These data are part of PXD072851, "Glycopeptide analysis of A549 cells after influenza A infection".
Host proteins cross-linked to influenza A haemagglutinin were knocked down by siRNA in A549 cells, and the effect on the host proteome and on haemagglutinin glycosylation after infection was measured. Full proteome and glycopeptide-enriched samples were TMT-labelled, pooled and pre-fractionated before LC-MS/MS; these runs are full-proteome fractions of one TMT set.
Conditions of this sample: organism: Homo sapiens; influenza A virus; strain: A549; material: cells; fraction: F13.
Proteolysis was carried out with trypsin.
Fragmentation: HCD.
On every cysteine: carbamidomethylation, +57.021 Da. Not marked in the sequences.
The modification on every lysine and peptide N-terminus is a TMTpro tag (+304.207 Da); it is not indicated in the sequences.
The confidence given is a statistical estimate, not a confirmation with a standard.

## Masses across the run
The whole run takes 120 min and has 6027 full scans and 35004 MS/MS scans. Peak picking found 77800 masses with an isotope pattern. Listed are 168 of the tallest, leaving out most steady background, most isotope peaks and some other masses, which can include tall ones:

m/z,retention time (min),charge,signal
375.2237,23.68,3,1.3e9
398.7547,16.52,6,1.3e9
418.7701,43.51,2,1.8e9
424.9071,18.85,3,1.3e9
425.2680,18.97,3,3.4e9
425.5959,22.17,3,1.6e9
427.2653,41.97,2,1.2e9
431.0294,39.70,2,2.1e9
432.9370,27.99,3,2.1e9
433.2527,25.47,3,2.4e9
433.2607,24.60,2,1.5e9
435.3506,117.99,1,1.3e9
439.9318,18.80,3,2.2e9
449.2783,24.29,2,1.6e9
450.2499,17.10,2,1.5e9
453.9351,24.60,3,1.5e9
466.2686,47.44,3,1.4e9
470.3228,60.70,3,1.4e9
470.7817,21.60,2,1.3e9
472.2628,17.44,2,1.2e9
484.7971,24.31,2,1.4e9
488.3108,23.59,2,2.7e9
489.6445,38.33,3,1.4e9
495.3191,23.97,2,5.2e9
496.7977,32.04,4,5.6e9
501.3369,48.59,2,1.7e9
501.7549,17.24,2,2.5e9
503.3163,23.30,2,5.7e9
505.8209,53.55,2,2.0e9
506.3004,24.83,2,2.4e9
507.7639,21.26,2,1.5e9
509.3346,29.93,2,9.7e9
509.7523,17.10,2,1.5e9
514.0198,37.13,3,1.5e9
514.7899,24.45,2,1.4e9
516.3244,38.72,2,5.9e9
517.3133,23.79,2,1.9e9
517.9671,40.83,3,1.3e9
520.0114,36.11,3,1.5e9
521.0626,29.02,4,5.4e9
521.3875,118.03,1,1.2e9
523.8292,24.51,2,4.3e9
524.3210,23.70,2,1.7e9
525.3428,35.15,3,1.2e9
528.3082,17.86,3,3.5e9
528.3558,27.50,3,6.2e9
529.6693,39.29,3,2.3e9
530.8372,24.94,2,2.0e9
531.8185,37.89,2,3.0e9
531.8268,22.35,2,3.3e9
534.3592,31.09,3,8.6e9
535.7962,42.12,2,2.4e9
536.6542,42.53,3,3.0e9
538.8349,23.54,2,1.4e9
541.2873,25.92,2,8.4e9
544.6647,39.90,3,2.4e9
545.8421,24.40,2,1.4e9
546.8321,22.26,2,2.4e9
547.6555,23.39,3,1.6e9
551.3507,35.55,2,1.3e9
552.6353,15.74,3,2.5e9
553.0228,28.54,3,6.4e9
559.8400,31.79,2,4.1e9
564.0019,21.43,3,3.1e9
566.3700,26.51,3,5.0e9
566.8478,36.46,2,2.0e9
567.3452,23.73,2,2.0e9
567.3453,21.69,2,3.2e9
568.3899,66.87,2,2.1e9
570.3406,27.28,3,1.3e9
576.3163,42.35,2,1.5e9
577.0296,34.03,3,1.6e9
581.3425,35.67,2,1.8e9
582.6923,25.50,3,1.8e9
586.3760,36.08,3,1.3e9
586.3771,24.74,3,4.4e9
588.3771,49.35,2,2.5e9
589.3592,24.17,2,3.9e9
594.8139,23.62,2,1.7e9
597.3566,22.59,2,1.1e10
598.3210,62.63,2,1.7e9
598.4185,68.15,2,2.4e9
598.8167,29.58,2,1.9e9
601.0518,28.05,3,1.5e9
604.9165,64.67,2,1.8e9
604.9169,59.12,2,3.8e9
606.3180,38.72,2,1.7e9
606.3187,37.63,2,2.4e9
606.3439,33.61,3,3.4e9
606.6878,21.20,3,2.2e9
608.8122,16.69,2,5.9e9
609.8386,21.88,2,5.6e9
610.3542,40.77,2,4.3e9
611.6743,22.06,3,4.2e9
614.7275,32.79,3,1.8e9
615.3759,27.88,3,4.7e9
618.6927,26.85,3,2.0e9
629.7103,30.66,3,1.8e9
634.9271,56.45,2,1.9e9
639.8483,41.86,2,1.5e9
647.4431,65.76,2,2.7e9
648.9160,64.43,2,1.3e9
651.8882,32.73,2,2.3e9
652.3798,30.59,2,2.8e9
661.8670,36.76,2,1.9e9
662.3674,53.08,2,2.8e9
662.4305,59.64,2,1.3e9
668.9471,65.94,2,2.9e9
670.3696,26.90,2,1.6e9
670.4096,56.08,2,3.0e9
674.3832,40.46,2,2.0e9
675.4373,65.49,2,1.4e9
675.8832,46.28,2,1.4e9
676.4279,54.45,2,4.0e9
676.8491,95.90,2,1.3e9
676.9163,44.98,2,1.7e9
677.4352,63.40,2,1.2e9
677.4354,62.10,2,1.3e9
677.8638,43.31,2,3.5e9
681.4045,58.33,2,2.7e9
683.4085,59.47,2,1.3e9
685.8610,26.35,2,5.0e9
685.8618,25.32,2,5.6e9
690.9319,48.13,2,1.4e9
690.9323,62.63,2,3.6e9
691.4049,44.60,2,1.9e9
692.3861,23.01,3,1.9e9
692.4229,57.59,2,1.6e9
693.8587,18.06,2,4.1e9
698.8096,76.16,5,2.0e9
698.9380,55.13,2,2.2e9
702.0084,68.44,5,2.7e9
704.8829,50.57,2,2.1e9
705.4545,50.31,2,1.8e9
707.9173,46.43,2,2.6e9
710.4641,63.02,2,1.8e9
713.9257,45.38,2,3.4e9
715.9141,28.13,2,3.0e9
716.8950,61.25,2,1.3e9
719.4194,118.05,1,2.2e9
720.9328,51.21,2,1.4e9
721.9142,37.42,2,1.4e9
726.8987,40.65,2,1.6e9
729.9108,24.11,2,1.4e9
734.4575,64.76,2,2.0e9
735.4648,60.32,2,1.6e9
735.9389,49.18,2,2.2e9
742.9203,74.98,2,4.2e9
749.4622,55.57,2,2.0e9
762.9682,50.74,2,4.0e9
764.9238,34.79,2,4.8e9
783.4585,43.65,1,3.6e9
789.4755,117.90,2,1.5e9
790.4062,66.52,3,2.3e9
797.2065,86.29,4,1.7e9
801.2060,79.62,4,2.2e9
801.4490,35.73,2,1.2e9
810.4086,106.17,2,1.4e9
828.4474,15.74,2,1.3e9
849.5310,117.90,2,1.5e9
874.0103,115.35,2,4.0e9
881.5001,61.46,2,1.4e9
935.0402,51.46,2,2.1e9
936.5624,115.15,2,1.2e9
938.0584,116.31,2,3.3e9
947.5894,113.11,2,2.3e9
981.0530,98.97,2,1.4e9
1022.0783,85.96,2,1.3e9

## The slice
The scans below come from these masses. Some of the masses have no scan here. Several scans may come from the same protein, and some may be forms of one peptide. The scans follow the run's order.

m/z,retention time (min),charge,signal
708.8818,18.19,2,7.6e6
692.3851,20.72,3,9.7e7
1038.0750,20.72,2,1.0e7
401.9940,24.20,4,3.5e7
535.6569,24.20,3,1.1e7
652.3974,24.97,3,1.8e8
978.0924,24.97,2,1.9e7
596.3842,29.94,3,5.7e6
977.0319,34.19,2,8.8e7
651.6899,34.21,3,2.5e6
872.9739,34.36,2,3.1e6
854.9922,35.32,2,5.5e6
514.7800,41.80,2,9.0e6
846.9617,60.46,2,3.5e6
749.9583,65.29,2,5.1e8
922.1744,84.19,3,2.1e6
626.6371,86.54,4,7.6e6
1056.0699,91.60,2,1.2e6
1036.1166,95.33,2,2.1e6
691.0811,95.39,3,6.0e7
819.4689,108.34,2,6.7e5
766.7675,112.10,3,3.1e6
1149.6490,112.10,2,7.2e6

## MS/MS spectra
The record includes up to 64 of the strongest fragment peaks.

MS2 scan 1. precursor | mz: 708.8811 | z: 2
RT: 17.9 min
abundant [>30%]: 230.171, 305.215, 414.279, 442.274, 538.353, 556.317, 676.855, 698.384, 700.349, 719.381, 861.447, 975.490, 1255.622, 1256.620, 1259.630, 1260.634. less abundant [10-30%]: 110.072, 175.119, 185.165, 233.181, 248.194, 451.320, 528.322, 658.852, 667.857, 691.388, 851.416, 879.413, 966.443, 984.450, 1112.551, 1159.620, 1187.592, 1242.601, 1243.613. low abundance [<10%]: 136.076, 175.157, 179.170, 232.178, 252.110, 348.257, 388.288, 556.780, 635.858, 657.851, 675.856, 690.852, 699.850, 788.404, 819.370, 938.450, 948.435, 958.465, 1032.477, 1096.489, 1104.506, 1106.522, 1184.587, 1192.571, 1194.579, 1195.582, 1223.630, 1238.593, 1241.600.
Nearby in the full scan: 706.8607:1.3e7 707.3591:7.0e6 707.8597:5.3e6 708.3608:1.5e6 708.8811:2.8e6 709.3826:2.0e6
Leading candidate: no reliable match

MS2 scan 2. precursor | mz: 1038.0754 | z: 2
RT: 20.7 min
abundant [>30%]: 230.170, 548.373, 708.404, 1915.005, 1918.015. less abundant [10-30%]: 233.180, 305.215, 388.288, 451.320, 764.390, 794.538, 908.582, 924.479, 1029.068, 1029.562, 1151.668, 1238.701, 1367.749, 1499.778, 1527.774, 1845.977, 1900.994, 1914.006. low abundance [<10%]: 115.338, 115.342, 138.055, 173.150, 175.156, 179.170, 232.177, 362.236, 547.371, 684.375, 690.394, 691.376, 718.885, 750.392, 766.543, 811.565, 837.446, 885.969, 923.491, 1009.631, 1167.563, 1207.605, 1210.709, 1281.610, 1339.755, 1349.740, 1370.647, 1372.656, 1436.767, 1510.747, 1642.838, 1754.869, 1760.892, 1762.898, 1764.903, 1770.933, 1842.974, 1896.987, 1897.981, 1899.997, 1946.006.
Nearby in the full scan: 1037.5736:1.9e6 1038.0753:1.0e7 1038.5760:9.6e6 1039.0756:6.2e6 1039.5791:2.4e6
Leading candidate: GKNENSECPK 0.99
From: RNA-binding protein 28 (RBM28, Q9NW13)
Marked peaks: 305.215 is intact tag, 362.236 is b1, 451.320 is y1, 548.373 is y2, 684.375 is b7^2, 690.394 is y3-18, 691.376 is y3-17, 708.404 is y3, 764.390 is b8^2, 766.543 is a2, 794.538 is b2, 837.446 is y4, 908.582 is b3, 924.479 is y5, 1029.068 is precursor-18^2, 1029.562 is precursor-17^2, 1151.668 is b5, 1167.563 is y7, 1210.709 is a6, 1238.701 is b6, 1281.610 is y8, 1339.755 is a7, 1349.740 is b7-18, 1367.749 is b7, 1499.778 is a8, 1510.747 is b8-17, 1527.774 is b8

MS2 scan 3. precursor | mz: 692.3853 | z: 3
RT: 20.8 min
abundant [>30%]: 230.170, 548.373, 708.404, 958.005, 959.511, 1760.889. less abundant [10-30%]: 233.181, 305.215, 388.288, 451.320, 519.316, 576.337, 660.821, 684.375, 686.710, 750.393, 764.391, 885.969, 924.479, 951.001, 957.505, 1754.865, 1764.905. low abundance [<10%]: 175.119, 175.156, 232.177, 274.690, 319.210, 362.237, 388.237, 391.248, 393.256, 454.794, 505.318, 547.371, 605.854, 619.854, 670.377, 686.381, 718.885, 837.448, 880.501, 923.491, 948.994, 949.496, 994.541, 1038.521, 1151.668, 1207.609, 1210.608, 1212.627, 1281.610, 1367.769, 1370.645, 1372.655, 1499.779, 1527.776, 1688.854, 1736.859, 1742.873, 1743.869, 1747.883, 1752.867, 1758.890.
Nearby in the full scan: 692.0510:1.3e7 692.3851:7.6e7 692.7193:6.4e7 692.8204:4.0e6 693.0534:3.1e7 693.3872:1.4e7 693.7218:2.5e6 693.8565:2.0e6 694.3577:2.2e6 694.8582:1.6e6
The same neutral mass as scan 2, at another charge and at about the same time. The peaks in common include scan 2's b8, b8^2, y1, y2, y3, y4, y5 and y8.
Leading candidate: GKNENSECPK 0.99
From: RNA-binding protein 28 (RBM28, Q9NW13)
Marked peaks: 274.690 is y2^2, 305.215 is intact tag, 362.237 is b1, 451.320 is y1, 454.794 is b3^2, 519.316 is b4^2, 548.373 is y2, 576.337 is b5^2, 619.854 is b6^2, 684.375 is b7^2, 686.381 is precursor-18^3, 686.710 is precursor-17^3, 708.404 is y3, 764.391 is b8^2, 837.448 is y4, 924.479 is y5, 1038.521 is y6, 1151.668 is b5, 1281.610 is y8, 1499.779 is a8, 1527.776 is b8

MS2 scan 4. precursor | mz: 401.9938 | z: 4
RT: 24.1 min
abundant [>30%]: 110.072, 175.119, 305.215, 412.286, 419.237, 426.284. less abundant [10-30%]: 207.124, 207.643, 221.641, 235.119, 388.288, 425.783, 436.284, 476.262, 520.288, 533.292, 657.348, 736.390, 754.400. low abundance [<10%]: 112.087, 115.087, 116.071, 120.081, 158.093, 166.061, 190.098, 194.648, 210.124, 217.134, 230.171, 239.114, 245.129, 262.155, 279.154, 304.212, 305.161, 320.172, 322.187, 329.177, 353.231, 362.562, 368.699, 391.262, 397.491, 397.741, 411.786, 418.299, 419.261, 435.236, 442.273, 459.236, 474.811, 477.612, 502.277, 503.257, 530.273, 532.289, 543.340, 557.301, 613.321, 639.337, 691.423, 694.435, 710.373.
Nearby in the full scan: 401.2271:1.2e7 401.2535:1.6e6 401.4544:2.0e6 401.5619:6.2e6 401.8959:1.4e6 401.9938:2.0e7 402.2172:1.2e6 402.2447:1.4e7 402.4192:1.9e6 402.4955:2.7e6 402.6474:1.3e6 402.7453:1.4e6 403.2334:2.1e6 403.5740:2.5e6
Leading candidate: NKPHTPFR 0.99
From: Kinesin-like protein KIF2A (KIF2A, O00139) (or a close relative)
Marked peaks: 110.072 is imm. H, 112.087 is imm. R-17, 120.081 is imm. F, 158.093 is y1-17, 175.119 is y1, 207.124 is int PH-28, 210.124 is y3^2, 217.134 is int PF-28, 235.119 is int PH, 239.114 is int HT, 245.129 is int PF, 305.161 is y2-17, 305.215 is intact tag, 320.172 is y5-18^2, 322.187 is y2, 329.177 is y5^2, 362.562 is b4^3, 368.699 is y6-18^2, 391.262 is a1, 397.491 is precursor-18^4, 397.741 is precursor-17^4, 419.237 is y3, 419.261 is b1, 426.284 is b2^2, 474.811 is b3^2, 502.277 is y4-18, 503.257 is y4-17, 520.288 is y4, 543.340 is b4^2, 639.337 is y5-18, 657.348 is y5, 736.390 is y6-18, 754.400 is y6

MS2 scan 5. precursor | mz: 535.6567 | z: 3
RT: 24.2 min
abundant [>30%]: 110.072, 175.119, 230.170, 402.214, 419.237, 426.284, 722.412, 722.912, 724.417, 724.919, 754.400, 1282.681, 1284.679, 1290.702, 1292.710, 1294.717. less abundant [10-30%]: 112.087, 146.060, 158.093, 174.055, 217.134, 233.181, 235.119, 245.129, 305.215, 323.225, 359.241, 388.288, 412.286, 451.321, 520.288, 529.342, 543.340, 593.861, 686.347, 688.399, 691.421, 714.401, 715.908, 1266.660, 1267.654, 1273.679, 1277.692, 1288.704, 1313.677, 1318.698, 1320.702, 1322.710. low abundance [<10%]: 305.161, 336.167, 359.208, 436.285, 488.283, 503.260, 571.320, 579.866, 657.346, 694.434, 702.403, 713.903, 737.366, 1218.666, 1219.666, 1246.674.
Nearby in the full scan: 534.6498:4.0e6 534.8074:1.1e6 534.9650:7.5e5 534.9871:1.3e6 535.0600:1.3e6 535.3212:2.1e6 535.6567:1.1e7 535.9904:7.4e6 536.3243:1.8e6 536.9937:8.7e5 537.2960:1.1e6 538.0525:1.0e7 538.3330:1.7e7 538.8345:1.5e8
Same neutral mass as scan 4, in a different charge state and at about the same time. Shared peaks include that scan's b2^2, b4^2, y1, y3, y4, y5 and y6.
Leading candidate: NKPHTPFR 0.98
From: Kinesin-like protein KIF2A (KIF2A, O00139) (or a close relative)
Marked peaks: 110.072 is imm. H, 112.087 is imm. R-17, 158.093 is y1-17, 175.119 is y1, 305.161 is y2-17, 305.215 is intact tag, 336.167 is int PHT, 402.214 is y3-17, 419.237 is y3, 426.284 is b2^2, 503.260 is y4-17, 520.288 is y4, 543.340 is b4^2, 593.861 is b5^2, 657.346 is y5, 754.400 is y6

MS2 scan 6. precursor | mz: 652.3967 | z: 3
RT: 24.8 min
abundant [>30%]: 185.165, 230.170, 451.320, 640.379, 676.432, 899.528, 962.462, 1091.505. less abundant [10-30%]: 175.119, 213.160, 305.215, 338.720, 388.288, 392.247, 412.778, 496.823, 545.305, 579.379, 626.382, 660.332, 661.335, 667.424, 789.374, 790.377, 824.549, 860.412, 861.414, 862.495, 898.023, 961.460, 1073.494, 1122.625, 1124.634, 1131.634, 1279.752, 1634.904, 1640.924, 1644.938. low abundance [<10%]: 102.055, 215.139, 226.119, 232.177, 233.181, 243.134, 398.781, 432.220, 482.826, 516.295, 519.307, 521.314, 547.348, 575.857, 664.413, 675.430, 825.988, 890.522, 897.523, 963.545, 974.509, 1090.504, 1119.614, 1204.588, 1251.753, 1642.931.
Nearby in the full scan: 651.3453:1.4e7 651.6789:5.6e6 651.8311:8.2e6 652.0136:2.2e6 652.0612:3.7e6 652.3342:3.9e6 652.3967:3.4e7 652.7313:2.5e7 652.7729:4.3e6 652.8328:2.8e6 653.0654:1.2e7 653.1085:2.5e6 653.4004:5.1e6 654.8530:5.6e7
Leading candidate: SKPATGEPQK 0.99
From: RNA-binding protein 28 (RBM28, Q9NW13)
Marked peaks: 102.055 is imm. E, 305.215 is intact tag, 338.720 is y3^2, 392.247 is b1, 412.778 is b2^2, 451.320 is y1, 496.823 is b4^2, 547.348 is b5^2, 575.857 is b6^2, 579.379 is y2, 640.379 is b7^2, 676.432 is y3, 824.549 is b2, 862.495 is y5, 963.545 is y6, 1131.634 is y8, 1251.753 is a7, 1279.752 is b7

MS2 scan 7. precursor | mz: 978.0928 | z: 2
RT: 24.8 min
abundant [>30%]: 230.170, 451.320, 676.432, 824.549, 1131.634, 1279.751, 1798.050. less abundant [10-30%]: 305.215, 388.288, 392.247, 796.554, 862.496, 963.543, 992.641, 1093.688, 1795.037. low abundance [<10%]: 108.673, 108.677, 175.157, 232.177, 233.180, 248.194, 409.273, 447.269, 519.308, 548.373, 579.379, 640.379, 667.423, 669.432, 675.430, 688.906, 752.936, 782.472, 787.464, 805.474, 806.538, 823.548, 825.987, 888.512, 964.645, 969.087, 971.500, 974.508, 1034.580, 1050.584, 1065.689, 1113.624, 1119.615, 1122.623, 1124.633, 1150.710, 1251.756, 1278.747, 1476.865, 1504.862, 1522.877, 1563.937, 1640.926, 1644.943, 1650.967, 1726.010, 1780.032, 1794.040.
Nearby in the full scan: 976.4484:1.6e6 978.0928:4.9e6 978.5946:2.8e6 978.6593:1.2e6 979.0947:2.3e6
The same neutral mass as scan 6, in a different charge state and at about the same time. The peaks in common include that scan's b7, b7^2, y1, y2, y3, y5, y6 and y8.
Leading candidate: SKPATGEPQK 0.99
From: RNA-binding protein 28 (RBM28, Q9NW13)
Marked peaks: 305.215 is intact tag, 392.247 is b1, 451.320 is y1, 579.379 is y2, 640.379 is b7^2, 676.432 is y3, 688.906 is b8^2, 752.936 is b9^2, 782.472 is y9^2, 787.464 is y4-18, 796.554 is a2, 805.474 is y4, 806.538 is b2-18, 824.549 is b2, 862.496 is y5, 963.543 is y6, 964.645 is a4, 969.087 is precursor-18^2, 992.641 is b4, 1034.580 is y7, 1065.689 is a5, 1093.688 is b5, 1113.624 is y8-18, 1131.634 is y8, 1150.710 is b6, 1251.756 is a7, 1279.751 is b7, 1476.865 is a9, 1504.862 is b9, 1563.937 is y9

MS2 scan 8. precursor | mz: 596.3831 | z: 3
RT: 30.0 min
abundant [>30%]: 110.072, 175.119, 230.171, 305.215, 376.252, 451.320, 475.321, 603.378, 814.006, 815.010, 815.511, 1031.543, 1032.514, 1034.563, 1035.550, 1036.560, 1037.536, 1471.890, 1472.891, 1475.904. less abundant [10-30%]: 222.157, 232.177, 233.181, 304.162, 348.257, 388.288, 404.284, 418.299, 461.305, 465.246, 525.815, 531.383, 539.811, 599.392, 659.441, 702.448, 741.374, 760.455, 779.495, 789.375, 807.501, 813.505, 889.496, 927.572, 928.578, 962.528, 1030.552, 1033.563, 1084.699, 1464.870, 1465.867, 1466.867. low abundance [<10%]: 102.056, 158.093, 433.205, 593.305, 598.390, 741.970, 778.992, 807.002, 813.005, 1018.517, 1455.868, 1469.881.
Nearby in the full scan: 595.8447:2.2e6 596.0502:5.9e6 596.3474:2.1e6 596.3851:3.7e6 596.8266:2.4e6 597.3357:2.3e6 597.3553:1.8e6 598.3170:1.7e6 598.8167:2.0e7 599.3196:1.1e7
Leading candidate: AVQVSNKK via the M+1 peak 0.98
From: RNA-binding protein 28 (RBM28, Q9NW13)
Marked peaks: 305.215 is intact tag, 348.257 is a1, 376.252 is b1, 451.320 is y1, 475.321 is b2, 603.378 is b3, 702.448 is b4, 1084.699 is y4

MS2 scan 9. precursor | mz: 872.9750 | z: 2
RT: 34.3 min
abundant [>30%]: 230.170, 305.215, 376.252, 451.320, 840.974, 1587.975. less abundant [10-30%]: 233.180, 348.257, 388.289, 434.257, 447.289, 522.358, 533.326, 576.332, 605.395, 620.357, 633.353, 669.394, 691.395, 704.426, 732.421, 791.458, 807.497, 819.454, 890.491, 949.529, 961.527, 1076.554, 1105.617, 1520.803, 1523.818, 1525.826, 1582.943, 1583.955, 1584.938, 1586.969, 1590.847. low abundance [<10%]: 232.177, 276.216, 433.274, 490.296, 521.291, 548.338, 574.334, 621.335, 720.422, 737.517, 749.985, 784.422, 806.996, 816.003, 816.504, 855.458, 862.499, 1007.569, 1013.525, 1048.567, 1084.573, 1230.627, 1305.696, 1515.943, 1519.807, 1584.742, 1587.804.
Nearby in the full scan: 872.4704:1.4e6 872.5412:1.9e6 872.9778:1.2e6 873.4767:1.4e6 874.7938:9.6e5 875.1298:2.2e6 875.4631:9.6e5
Leading candidate: AAEGVSAADM(ox)AK 0.99
From: RNA-binding protein 28 (RBM28, Q9NW13)
Marked peaks: 305.215 is intact tag, 348.257 is a1, 376.252 is b1, 447.289 is b2, 451.320 is y1, 522.358 is y2, 548.338 is a3, 576.332 is b3, 605.395 is y3-64, 633.353 is b4, 669.394 is y3, 704.426 is a5, 720.422 is y4-64, 732.421 is b5, 784.422 is y4, 791.458 is a6, 819.454 is b6, 840.974 is precursor-64^2, 855.458 is y5, 862.499 is a7, 890.491 is b7, 949.529 is y7-64, 961.527 is b8, 1013.525 is y7, 1048.567 is a9, 1076.554 is b9, 1105.617 is y9-64, 1230.627 is b11-64, 1305.696 is y11-64

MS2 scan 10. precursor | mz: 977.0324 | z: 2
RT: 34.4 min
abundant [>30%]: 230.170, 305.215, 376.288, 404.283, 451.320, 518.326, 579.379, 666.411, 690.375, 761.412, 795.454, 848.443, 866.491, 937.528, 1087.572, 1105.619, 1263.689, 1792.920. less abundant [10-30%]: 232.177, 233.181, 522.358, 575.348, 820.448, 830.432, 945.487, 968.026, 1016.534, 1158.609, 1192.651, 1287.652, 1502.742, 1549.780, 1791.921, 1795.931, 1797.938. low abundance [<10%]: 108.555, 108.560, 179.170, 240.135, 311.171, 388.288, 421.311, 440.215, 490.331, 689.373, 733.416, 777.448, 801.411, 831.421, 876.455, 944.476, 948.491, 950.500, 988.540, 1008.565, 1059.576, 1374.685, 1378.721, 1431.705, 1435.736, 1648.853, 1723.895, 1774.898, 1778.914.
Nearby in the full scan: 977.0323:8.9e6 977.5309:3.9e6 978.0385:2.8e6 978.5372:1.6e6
Leading candidate: VNGDASPAAAESGAK 0.99
From: Myristoylated alanine-rich C-kinase substrate (MARCKS, P29966)
Marked peaks: 240.135 is int PAA, 305.215 is intact tag, 311.171 is int PAAA, 376.288 is a1, 404.283 is b1, 440.215 is int PAAAE, 451.320 is y1, 490.331 is a2, 518.326 is b2, 522.358 is y2, 575.348 is b3, 579.379 is y3, 666.411 is y4, 690.375 is b4, 733.416 is a5, 761.412 is b5, 777.448 is y5-18, 795.454 is y5, 820.448 is a6, 830.432 is b6-18, 831.421 is b6-17, 848.443 is b6, 866.491 is y6, 937.528 is y7, 968.026 is precursor-18^2, 988.540 is a8, 1008.565 is y8, 1016.534 is b8, 1059.576 is a9, 1087.572 is b9, 1105.619 is y9, 1158.609 is b10, 1192.651 is y10, 1263.689 is y11, 1287.652 is b11, 1374.685 is b12, 1378.721 is y12, 1431.705 is b13, 1435.736 is y13, 1502.742 is b14, 1549.780 is y14

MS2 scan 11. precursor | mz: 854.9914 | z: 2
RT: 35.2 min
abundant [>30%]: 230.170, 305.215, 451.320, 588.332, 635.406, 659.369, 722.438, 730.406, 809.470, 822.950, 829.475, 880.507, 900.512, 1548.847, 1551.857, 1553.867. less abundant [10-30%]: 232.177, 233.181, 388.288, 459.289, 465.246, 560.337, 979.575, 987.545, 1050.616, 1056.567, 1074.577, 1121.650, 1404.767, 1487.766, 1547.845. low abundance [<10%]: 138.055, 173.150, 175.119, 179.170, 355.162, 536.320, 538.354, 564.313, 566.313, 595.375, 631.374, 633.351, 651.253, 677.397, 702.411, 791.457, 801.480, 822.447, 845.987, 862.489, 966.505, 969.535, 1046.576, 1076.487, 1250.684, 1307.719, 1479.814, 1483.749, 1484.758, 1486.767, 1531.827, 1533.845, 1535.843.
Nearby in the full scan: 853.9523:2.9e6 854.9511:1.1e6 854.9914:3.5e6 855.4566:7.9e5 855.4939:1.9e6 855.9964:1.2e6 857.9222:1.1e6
Leading candidate: PGEAAVASSPSK 0.99
From: Myristoylated alanine-rich C-kinase substrate (MARCKS, P29966)
Marked peaks: 305.215 is intact tag, 451.320 is y1, 459.289 is b2, 538.354 is y2, 560.337 is a3, 588.332 is b3, 631.374 is a4, 635.406 is y3, 659.369 is b4, 702.411 is a5, 722.438 is y4, 730.406 is b5, 791.457 is y5-18, 801.480 is a6, 809.470 is y5, 829.475 is b6, 845.987 is precursor-18^2, 862.489 is y6-18, 880.507 is y6, 900.512 is b7, 969.535 is b8-18, 979.575 is y7, 987.545 is b8, 1046.576 is a9, 1050.616 is y8, 1056.567 is b9-18, 1074.577 is b9, 1121.650 is y9, 1250.684 is y10, 1307.719 is y11

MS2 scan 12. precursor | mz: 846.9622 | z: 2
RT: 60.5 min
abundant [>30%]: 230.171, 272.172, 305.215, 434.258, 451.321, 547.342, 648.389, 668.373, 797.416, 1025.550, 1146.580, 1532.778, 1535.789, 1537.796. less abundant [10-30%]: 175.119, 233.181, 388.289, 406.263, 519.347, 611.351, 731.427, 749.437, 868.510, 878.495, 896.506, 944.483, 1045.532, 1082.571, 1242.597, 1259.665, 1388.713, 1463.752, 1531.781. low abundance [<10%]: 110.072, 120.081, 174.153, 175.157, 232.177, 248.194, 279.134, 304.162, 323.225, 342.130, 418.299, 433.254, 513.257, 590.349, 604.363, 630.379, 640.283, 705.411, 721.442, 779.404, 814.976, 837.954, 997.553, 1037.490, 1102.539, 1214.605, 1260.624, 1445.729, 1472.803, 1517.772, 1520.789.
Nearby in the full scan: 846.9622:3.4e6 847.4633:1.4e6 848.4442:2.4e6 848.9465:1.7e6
Leading candidate: EITTFEGCK 0.99
From: RNA-binding protein 28 (RBM28, Q9NW13)
Marked peaks: 120.081 is imm. F, 305.215 is intact tag, 406.263 is a1, 434.258 is b1, 451.321 is y1, 519.347 is a2, 547.342 is b2, 611.351 is y2, 630.379 is b3-18, 648.389 is b3, 668.373 is y3, 721.442 is a4, 731.427 is b4-18, 749.437 is b4, 779.404 is y4-18, 797.416 is y4, 837.954 is precursor-18^2, 868.510 is a5, 878.495 is b5-18, 896.506 is b5, 944.483 is y5, 997.553 is a6, 1025.550 is b6, 1045.532 is y6, 1082.571 is b7, 1146.580 is y7, 1214.605 is a8, 1242.597 is b8, 1259.665 is y8

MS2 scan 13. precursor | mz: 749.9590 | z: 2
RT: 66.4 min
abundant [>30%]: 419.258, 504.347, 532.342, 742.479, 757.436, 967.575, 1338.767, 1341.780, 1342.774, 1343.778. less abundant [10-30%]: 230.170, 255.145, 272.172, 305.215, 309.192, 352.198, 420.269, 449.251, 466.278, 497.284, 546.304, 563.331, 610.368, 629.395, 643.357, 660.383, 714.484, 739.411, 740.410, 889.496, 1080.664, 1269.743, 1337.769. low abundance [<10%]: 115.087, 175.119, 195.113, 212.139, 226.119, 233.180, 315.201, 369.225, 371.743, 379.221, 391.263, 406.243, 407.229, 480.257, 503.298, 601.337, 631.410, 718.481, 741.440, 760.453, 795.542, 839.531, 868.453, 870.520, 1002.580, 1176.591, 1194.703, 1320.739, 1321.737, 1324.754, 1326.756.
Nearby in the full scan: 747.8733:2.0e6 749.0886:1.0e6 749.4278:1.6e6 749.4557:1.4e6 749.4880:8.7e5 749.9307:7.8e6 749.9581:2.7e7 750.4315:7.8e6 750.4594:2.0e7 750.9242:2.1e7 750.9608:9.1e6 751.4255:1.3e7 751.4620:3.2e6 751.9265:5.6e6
Leading candidate: NLPLPPPPPPR 0.99
From: Heterogeneous nuclear ribonucleoprotein K (HNRNPK, P61978)
Marked peaks: 175.119 is y1, 195.113 is int PP, 255.145 is y2-17, 272.172 is y2, 305.215 is intact tag, 352.198 is y3-17, 369.225 is y3, 379.221 is y7^2, 391.263 is a1, 419.258 is b1, 449.251 is y4-17, 466.278 is y4, 504.347 is a2, 532.342 is b2, 546.304 is y5-17, 563.331 is y5, 629.395 is b3, 643.357 is y6-17, 660.383 is y6, 714.484 is a4, 740.410 is y7-17, 741.440 is precursor-17^2, 742.479 is b4, 757.436 is y7, 839.531 is b5, 870.520 is y8, 967.575 is y9, 1080.664 is y10
Another precursor seems to contribute: NLVEELPQPR (2+), giving 497.284 is y4, 610.368 is y5, 631.410 is b3, 739.411 is y6, 760.453 is b4, 868.453 is y7, 889.496 is b5, 1002.580 is b6

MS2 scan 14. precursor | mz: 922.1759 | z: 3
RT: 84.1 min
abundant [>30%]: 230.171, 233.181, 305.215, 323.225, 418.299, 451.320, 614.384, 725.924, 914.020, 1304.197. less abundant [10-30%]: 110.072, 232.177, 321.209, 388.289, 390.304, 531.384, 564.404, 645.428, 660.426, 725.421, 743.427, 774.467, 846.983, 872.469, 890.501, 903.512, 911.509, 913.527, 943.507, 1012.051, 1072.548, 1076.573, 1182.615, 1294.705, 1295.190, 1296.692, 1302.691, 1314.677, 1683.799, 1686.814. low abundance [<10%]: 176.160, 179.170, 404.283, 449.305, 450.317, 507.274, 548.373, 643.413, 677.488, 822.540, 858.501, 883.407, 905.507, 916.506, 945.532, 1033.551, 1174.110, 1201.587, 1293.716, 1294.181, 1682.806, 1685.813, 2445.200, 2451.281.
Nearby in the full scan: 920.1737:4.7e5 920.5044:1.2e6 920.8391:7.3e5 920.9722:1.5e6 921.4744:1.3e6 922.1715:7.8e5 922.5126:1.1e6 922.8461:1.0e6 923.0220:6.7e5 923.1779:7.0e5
Leading candidate: ILENEKDLEEAEEYK 0.99
From: Tubulin-specific chaperone A (TBCA, O75347)
Marked peaks: 305.215 is intact tag, 390.304 is a1, 418.299 is b1, 451.320 is y1, 531.384 is b2, 614.384 is y2, 660.426 is b3, 725.421 is y3-18, 725.924 is b7^2, 743.427 is y3, 774.467 is b4, 846.983 is b9^2, 872.469 is y4, 903.512 is b5, 911.509 is b10^2, 916.506 is precursor-17^3, 943.507 is y5, 1072.548 is y6, 1174.110 is y14^2, 1201.587 is y7, 1314.677 is y8

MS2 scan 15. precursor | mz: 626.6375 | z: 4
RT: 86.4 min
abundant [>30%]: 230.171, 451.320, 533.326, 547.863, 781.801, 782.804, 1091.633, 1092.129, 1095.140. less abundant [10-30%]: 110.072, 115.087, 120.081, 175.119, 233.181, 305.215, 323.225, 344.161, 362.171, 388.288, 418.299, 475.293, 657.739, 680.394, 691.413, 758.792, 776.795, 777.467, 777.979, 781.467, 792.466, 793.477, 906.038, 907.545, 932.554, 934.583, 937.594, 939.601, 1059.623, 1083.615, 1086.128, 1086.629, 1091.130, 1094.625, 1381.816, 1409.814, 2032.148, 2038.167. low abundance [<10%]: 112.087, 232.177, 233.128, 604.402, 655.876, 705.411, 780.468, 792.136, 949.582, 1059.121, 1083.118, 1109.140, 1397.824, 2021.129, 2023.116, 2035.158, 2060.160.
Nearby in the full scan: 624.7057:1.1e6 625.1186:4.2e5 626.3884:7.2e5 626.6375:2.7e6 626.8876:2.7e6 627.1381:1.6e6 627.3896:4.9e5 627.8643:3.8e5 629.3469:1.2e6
Leading candidate: LDFLRPYTVPNKK 0.99
From: Proteasome subunit beta type-7 (PSMB7, Q99436)
Marked peaks: 112.087 is imm. R-17, 120.081 is imm. F, 305.215 is intact tag, 344.161 is int PYT-18, 362.171 is int PYT, 418.299 is b1, 451.320 is y1, 475.293 is b5^2, 533.326 is b2, 547.863 is y4^2, 655.876 is b8^2, 657.739 is y11^3, 680.394 is b3, 705.411 is b9^2, 777.979 is y8^2, 793.477 is b4, 932.554 is b5-17, 949.582 is b5, 1381.816 is a9, 1409.814 is b9

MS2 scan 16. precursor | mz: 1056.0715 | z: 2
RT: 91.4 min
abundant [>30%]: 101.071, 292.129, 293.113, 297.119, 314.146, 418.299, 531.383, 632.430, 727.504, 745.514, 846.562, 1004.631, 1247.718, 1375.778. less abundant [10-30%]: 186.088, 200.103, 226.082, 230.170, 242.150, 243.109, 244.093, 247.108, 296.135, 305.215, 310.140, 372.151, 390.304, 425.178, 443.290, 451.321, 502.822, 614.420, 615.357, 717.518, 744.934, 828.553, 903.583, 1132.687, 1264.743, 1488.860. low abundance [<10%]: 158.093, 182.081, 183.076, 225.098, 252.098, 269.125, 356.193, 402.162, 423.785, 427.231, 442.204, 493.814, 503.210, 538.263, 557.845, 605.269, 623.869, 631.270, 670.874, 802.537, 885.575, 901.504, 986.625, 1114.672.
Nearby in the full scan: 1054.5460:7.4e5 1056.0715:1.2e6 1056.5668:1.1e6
Leading candidate: IITITGTQDQIQNAQY 0.99
From: Heterogeneous nuclear ribonucleoprotein K (HNRNPK, P61978)
Marked peaks: 101.071 is imm. Q, 158.093 is int NA-28, 182.081 is y1, 186.088 is int NA, 200.103 is int AQ, 242.150 is int QI, 243.109 is int QN, 244.093 is int QD, 292.129 is y2-18, 293.113 is y2-17, 305.215 is intact tag, 310.140 is y2, 314.146 is int QNA, 356.193 is int IQN, 372.151 is int QDQ, 390.304 is a1, 402.162 is int GTQD, 418.299 is b1, 427.231 is int IQNA, 442.204 is int QNAQ, 531.383 is b2, 614.420 is b3-18, 632.430 is b3, 717.518 is a4, 727.504 is b4-18, 745.514 is b4, 828.553 is b5-18, 846.562 is b5, 885.575 is b6-18, 903.583 is b6, 986.625 is b7-18, 1004.631 is b7, 1114.672 is b8-18, 1132.687 is b8, 1247.718 is b9, 1375.778 is b10, 1488.860 is b11

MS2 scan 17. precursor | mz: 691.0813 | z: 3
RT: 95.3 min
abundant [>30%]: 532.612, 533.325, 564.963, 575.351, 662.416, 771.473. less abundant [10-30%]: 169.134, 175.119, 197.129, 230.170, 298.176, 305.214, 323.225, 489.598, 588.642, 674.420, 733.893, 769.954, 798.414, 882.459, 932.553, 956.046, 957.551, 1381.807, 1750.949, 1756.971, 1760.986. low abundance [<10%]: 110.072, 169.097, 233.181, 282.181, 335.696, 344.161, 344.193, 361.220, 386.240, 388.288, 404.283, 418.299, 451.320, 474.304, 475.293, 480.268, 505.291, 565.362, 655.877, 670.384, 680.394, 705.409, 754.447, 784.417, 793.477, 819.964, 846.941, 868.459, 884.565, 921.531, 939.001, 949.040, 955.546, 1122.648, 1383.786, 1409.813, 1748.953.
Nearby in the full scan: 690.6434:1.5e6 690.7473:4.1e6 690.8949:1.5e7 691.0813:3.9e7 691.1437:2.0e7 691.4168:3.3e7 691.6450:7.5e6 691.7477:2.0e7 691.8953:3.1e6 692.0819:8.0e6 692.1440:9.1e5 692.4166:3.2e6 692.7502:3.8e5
Against scan 15, this peptide measures about 432.30 Da lighter. Shared peaks include scan 15's b2, b3, b4, b5^2, b8^2, b9, b9^2 and y1.
Leading candidate: LDFLRPYTVPNK 0.99
From: Proteasome subunit beta type-7 (PSMB7, Q99436)
Marked peaks: 305.214 is intact tag, 418.299 is b1, 451.320 is y1, 475.293 is b5^2, 533.325 is b2, 565.362 is y2, 655.877 is b8^2, 662.416 is y3, 680.394 is b3, 705.409 is b9^2, 769.954 is y10^2, 793.477 is b4, 932.553 is b5-17, 1122.648 is y7, 1381.807 is a9, 1409.813 is b9

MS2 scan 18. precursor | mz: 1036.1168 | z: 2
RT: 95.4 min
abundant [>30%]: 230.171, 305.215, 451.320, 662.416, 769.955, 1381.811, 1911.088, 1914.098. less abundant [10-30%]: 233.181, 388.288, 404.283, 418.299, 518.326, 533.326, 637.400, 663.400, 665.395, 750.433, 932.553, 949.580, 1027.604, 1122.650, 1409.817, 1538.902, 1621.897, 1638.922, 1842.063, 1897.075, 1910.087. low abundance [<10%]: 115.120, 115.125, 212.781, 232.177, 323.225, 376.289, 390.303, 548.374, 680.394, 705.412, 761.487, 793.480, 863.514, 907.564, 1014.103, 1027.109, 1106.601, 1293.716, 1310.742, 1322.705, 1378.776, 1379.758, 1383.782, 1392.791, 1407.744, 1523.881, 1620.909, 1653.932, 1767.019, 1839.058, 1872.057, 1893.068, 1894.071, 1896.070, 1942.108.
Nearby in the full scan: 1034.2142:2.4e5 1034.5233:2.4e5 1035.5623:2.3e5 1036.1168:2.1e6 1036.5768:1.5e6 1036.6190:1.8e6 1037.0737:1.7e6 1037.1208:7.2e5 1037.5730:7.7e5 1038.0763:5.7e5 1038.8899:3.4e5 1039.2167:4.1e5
The same neutral mass as scan 17, in a different charge state and at about the same time. The peaks in common include that scan's b3, b4, b9, b9^2, y1, y3, y7 and y10^2.
Leading candidate: LDFLRPYTVPNK 0.99
From: Proteasome subunit beta type-7 (PSMB7, Q99436)
Marked peaks: 305.215 is intact tag, 390.303 is a1, 418.299 is b1, 451.320 is y1, 533.326 is b2, 662.416 is y3, 680.394 is b3, 705.412 is b9^2, 761.487 is y4, 769.955 is y10^2, 793.480 is b4, 932.553 is b5-17, 949.580 is b5, 1027.109 is precursor-18^2, 1027.604 is precursor-17^2, 1122.650 is y7, 1293.716 is b8-17, 1310.742 is b8, 1381.811 is a9, 1392.791 is b9-17, 1409.817 is b9, 1538.902 is y10, 1620.909 is b11, 1653.932 is y11
Another precursor seems to contribute: VNFPENGFLSPDK (2+), giving 518.326 is b2, 663.400 is y3, 665.395 is b3, 750.433 is y4, 863.514 is y5, 1322.705 is b9, 1407.744 is y10

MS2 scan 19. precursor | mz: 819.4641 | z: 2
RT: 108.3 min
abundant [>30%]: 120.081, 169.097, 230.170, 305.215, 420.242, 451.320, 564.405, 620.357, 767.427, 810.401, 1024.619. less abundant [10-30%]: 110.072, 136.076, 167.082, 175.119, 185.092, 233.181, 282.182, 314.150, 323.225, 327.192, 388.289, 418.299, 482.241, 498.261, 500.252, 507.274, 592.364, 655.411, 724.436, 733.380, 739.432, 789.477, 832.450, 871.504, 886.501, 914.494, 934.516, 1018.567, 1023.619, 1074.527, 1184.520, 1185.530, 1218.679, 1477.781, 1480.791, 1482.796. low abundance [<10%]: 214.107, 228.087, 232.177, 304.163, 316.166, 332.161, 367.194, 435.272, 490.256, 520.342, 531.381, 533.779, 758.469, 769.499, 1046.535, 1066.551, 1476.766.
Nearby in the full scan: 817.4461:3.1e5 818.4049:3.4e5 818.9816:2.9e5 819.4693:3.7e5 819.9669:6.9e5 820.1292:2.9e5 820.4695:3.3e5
Leading candidate: DSLFFCLK 0.99
From: Fanconi anemia group A protein (FANCA, O15360)
Marked peaks: 120.081 is imm. F, 305.215 is intact tag, 420.242 is b1, 451.320 is y1, 507.274 is b2, 564.405 is y2, 592.364 is a3, 620.357 is b3, 724.436 is y3, 739.432 is a4, 767.427 is b4, 871.504 is y4, 886.501 is a5, 914.494 is b5, 1018.567 is y5, 1046.535 is a6, 1074.527 is b6, 1218.679 is y7

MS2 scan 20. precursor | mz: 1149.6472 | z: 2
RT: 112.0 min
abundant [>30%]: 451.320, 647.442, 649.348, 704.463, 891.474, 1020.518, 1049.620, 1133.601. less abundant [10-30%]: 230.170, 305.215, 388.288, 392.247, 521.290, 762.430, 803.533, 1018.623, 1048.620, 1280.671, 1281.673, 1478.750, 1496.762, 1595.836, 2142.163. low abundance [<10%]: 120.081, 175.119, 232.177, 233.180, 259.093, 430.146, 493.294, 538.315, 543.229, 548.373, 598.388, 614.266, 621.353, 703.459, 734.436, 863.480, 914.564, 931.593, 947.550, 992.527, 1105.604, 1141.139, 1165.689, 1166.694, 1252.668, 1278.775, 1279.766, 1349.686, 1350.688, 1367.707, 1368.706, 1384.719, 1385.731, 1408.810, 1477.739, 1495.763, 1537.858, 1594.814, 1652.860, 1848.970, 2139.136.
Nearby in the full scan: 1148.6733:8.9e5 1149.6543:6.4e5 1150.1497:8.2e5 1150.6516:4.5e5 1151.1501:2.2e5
Leading candidate: SEQLEELFSQVGPVK 0.99
From: RNA-binding protein 28 (RBM28, Q9NW13)
Marked peaks: 120.081 is imm. F, 259.093 is int EE, 305.215 is intact tag, 392.247 is b1, 451.320 is y1, 493.294 is a2, 521.290 is b2, 621.353 is a3, 647.442 is y3, 649.348 is b3, 704.463 is y4, 734.436 is a4, 762.430 is b4, 803.533 is y5, 863.480 is a5, 891.474 is b5, 914.564 is y6-17, 931.593 is y6, 992.527 is a6, 1018.623 is y7, 1020.518 is b6, 1105.604 is a7, 1133.601 is b7, 1141.139 is precursor-17^2, 1165.689 is y8, 1166.694 is y8+i, 1252.668 is a8, 1278.775 is y9, 1280.671 is b8, 1281.673 is b8+i, 1349.686 is b9-18, 1350.688 is b9-17, 1367.707 is b9, 1368.706 is b9+i, 1477.739 is b10-18, 1495.763 is b10, 1496.762 is b10+i

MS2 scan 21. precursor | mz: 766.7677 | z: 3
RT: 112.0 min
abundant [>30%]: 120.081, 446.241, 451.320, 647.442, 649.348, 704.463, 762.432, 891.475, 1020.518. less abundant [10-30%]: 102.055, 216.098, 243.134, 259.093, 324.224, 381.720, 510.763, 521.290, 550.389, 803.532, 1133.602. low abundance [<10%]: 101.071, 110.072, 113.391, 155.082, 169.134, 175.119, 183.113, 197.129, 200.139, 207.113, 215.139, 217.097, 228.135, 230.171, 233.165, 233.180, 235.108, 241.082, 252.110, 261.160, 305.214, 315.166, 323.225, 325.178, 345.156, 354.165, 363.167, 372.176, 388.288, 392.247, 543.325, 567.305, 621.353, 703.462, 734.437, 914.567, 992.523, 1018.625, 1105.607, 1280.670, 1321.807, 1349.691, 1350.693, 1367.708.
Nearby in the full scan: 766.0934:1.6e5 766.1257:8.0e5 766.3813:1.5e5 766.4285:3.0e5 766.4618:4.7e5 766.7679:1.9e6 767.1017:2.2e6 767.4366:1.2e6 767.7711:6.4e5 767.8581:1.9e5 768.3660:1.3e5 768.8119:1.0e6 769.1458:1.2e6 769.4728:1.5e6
The same neutral mass as scan 20, at another charge and at about the same time. The peaks in common include that scan's b7, b8, b9, y1, y3, y4, y5 and y7.
Leading candidate: SEQLEELFSQVGPVK 0.99
From: RNA-binding protein 28 (RBM28, Q9NW13)
Marked peaks: 101.071 is imm. Q, 102.055 is imm. E, 120.081 is imm. F, 155.082 is int GP, 169.134 is int PV-28, 197.129 is int PV, 200.139 is int QV-28, 207.113 is int FS-28, 215.139 is int LE-28, 216.098 is int SQ, 217.097 is int FS-18, 228.135 is int QV, 233.165 is int LF-28, 235.108 is int FS, 241.082 is int EE-18, 243.134 is int LE, 259.093 is int EE, 261.160 is int LF, 305.214 is intact tag, 315.166 is int SQV, 324.224 is y3^2, 345.156 is int FSQ-18, 354.165 is int LEE-18, 363.167 is int FSQ, 372.176 is int LEE, 392.247 is b1, 451.320 is y1, 521.290 is b2, 550.389 is y2, 621.353 is a3, 647.442 is y3, 649.348 is b3, 704.463 is y4, 734.437 is a4, 762.432 is b4, 803.532 is y5, 891.475 is b5, 914.567 is y6-17, 992.523 is a6, 1018.625 is y7, 1020.518 is b6, 1105.607 is a7, 1133.602 is b7, 1280.670 is b8, 1349.691 is b9-18, 1350.693 is b9-18+i, 1367.708 is b9

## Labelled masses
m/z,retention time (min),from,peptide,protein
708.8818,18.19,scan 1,not assigned,-
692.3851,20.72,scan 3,GKNENSECPK,RBM28
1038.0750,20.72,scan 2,GKNENSECPK,RBM28
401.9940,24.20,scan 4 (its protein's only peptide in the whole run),NKPHTPFR,KIF2A (or a close relative) (rests on one peptide)
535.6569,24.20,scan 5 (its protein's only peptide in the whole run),NKPHTPFR,KIF2A (or a close relative) (rests on one peptide)
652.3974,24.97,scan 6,SKPATGEPQK,RBM28
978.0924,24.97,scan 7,SKPATGEPQK,RBM28
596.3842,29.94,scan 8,AVQVSNKK via the M+1 peak,RBM28
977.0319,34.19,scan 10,VNGDASPAAAESGAK,MARCKS
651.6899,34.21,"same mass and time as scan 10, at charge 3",VNGDASPAAAESGAK,MARCKS
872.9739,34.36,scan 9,AAEGVSAADM(ox)AK,RBM28
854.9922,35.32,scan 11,PGEAAVASSPSK,MARCKS
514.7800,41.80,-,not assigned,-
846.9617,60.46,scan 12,EITTFEGCK,RBM28
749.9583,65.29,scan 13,NLPLPPPPPPR,HNRNPK
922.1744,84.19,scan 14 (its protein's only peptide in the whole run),ILENEKDLEEAEEYK,TBCA (rests on one peptide)
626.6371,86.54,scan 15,LDFLRPYTVPNKK,PSMB7
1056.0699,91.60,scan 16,IITITGTQDQIQNAQY,HNRNPK
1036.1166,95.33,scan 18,LDFLRPYTVPNK,PSMB7
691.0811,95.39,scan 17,LDFLRPYTVPNK,PSMB7
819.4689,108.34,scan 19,DSLFFCLK,FANCA
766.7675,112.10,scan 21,SEQLEELFSQVGPVK,RBM28
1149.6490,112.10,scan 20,SEQLEELFSQVGPVK,RBM28

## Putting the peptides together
- Scans 2, 3, 6, 7, 8, 9, 12, 20 and 21: 6 peptides of RNA-binding protein 28 (RBM28, Q9NW13). These scans cover residues 17-31, 64-72, 90-99, 316-323, 454-465 and 601-610 of its 759 residues.
- Scans 10 and 11: 2 peptides of Myristoylated alanine-rich C-kinase substrate (MARCKS, P29966). These scans cover residues 19-30 and 41-55 of its 332 residues.
- Scans 13 and 16: 2 peptides of Heterogeneous nuclear ribonucleoprotein K (HNRNPK, P61978). These scans cover residues 306-316 and 434-449 of its 463 residues.
- Scans 15, 17 and 18: 2 peptides of Proteasome subunit beta type-7 (PSMB7, Q99436). These scans cover residues 226-238 of its 277 residues.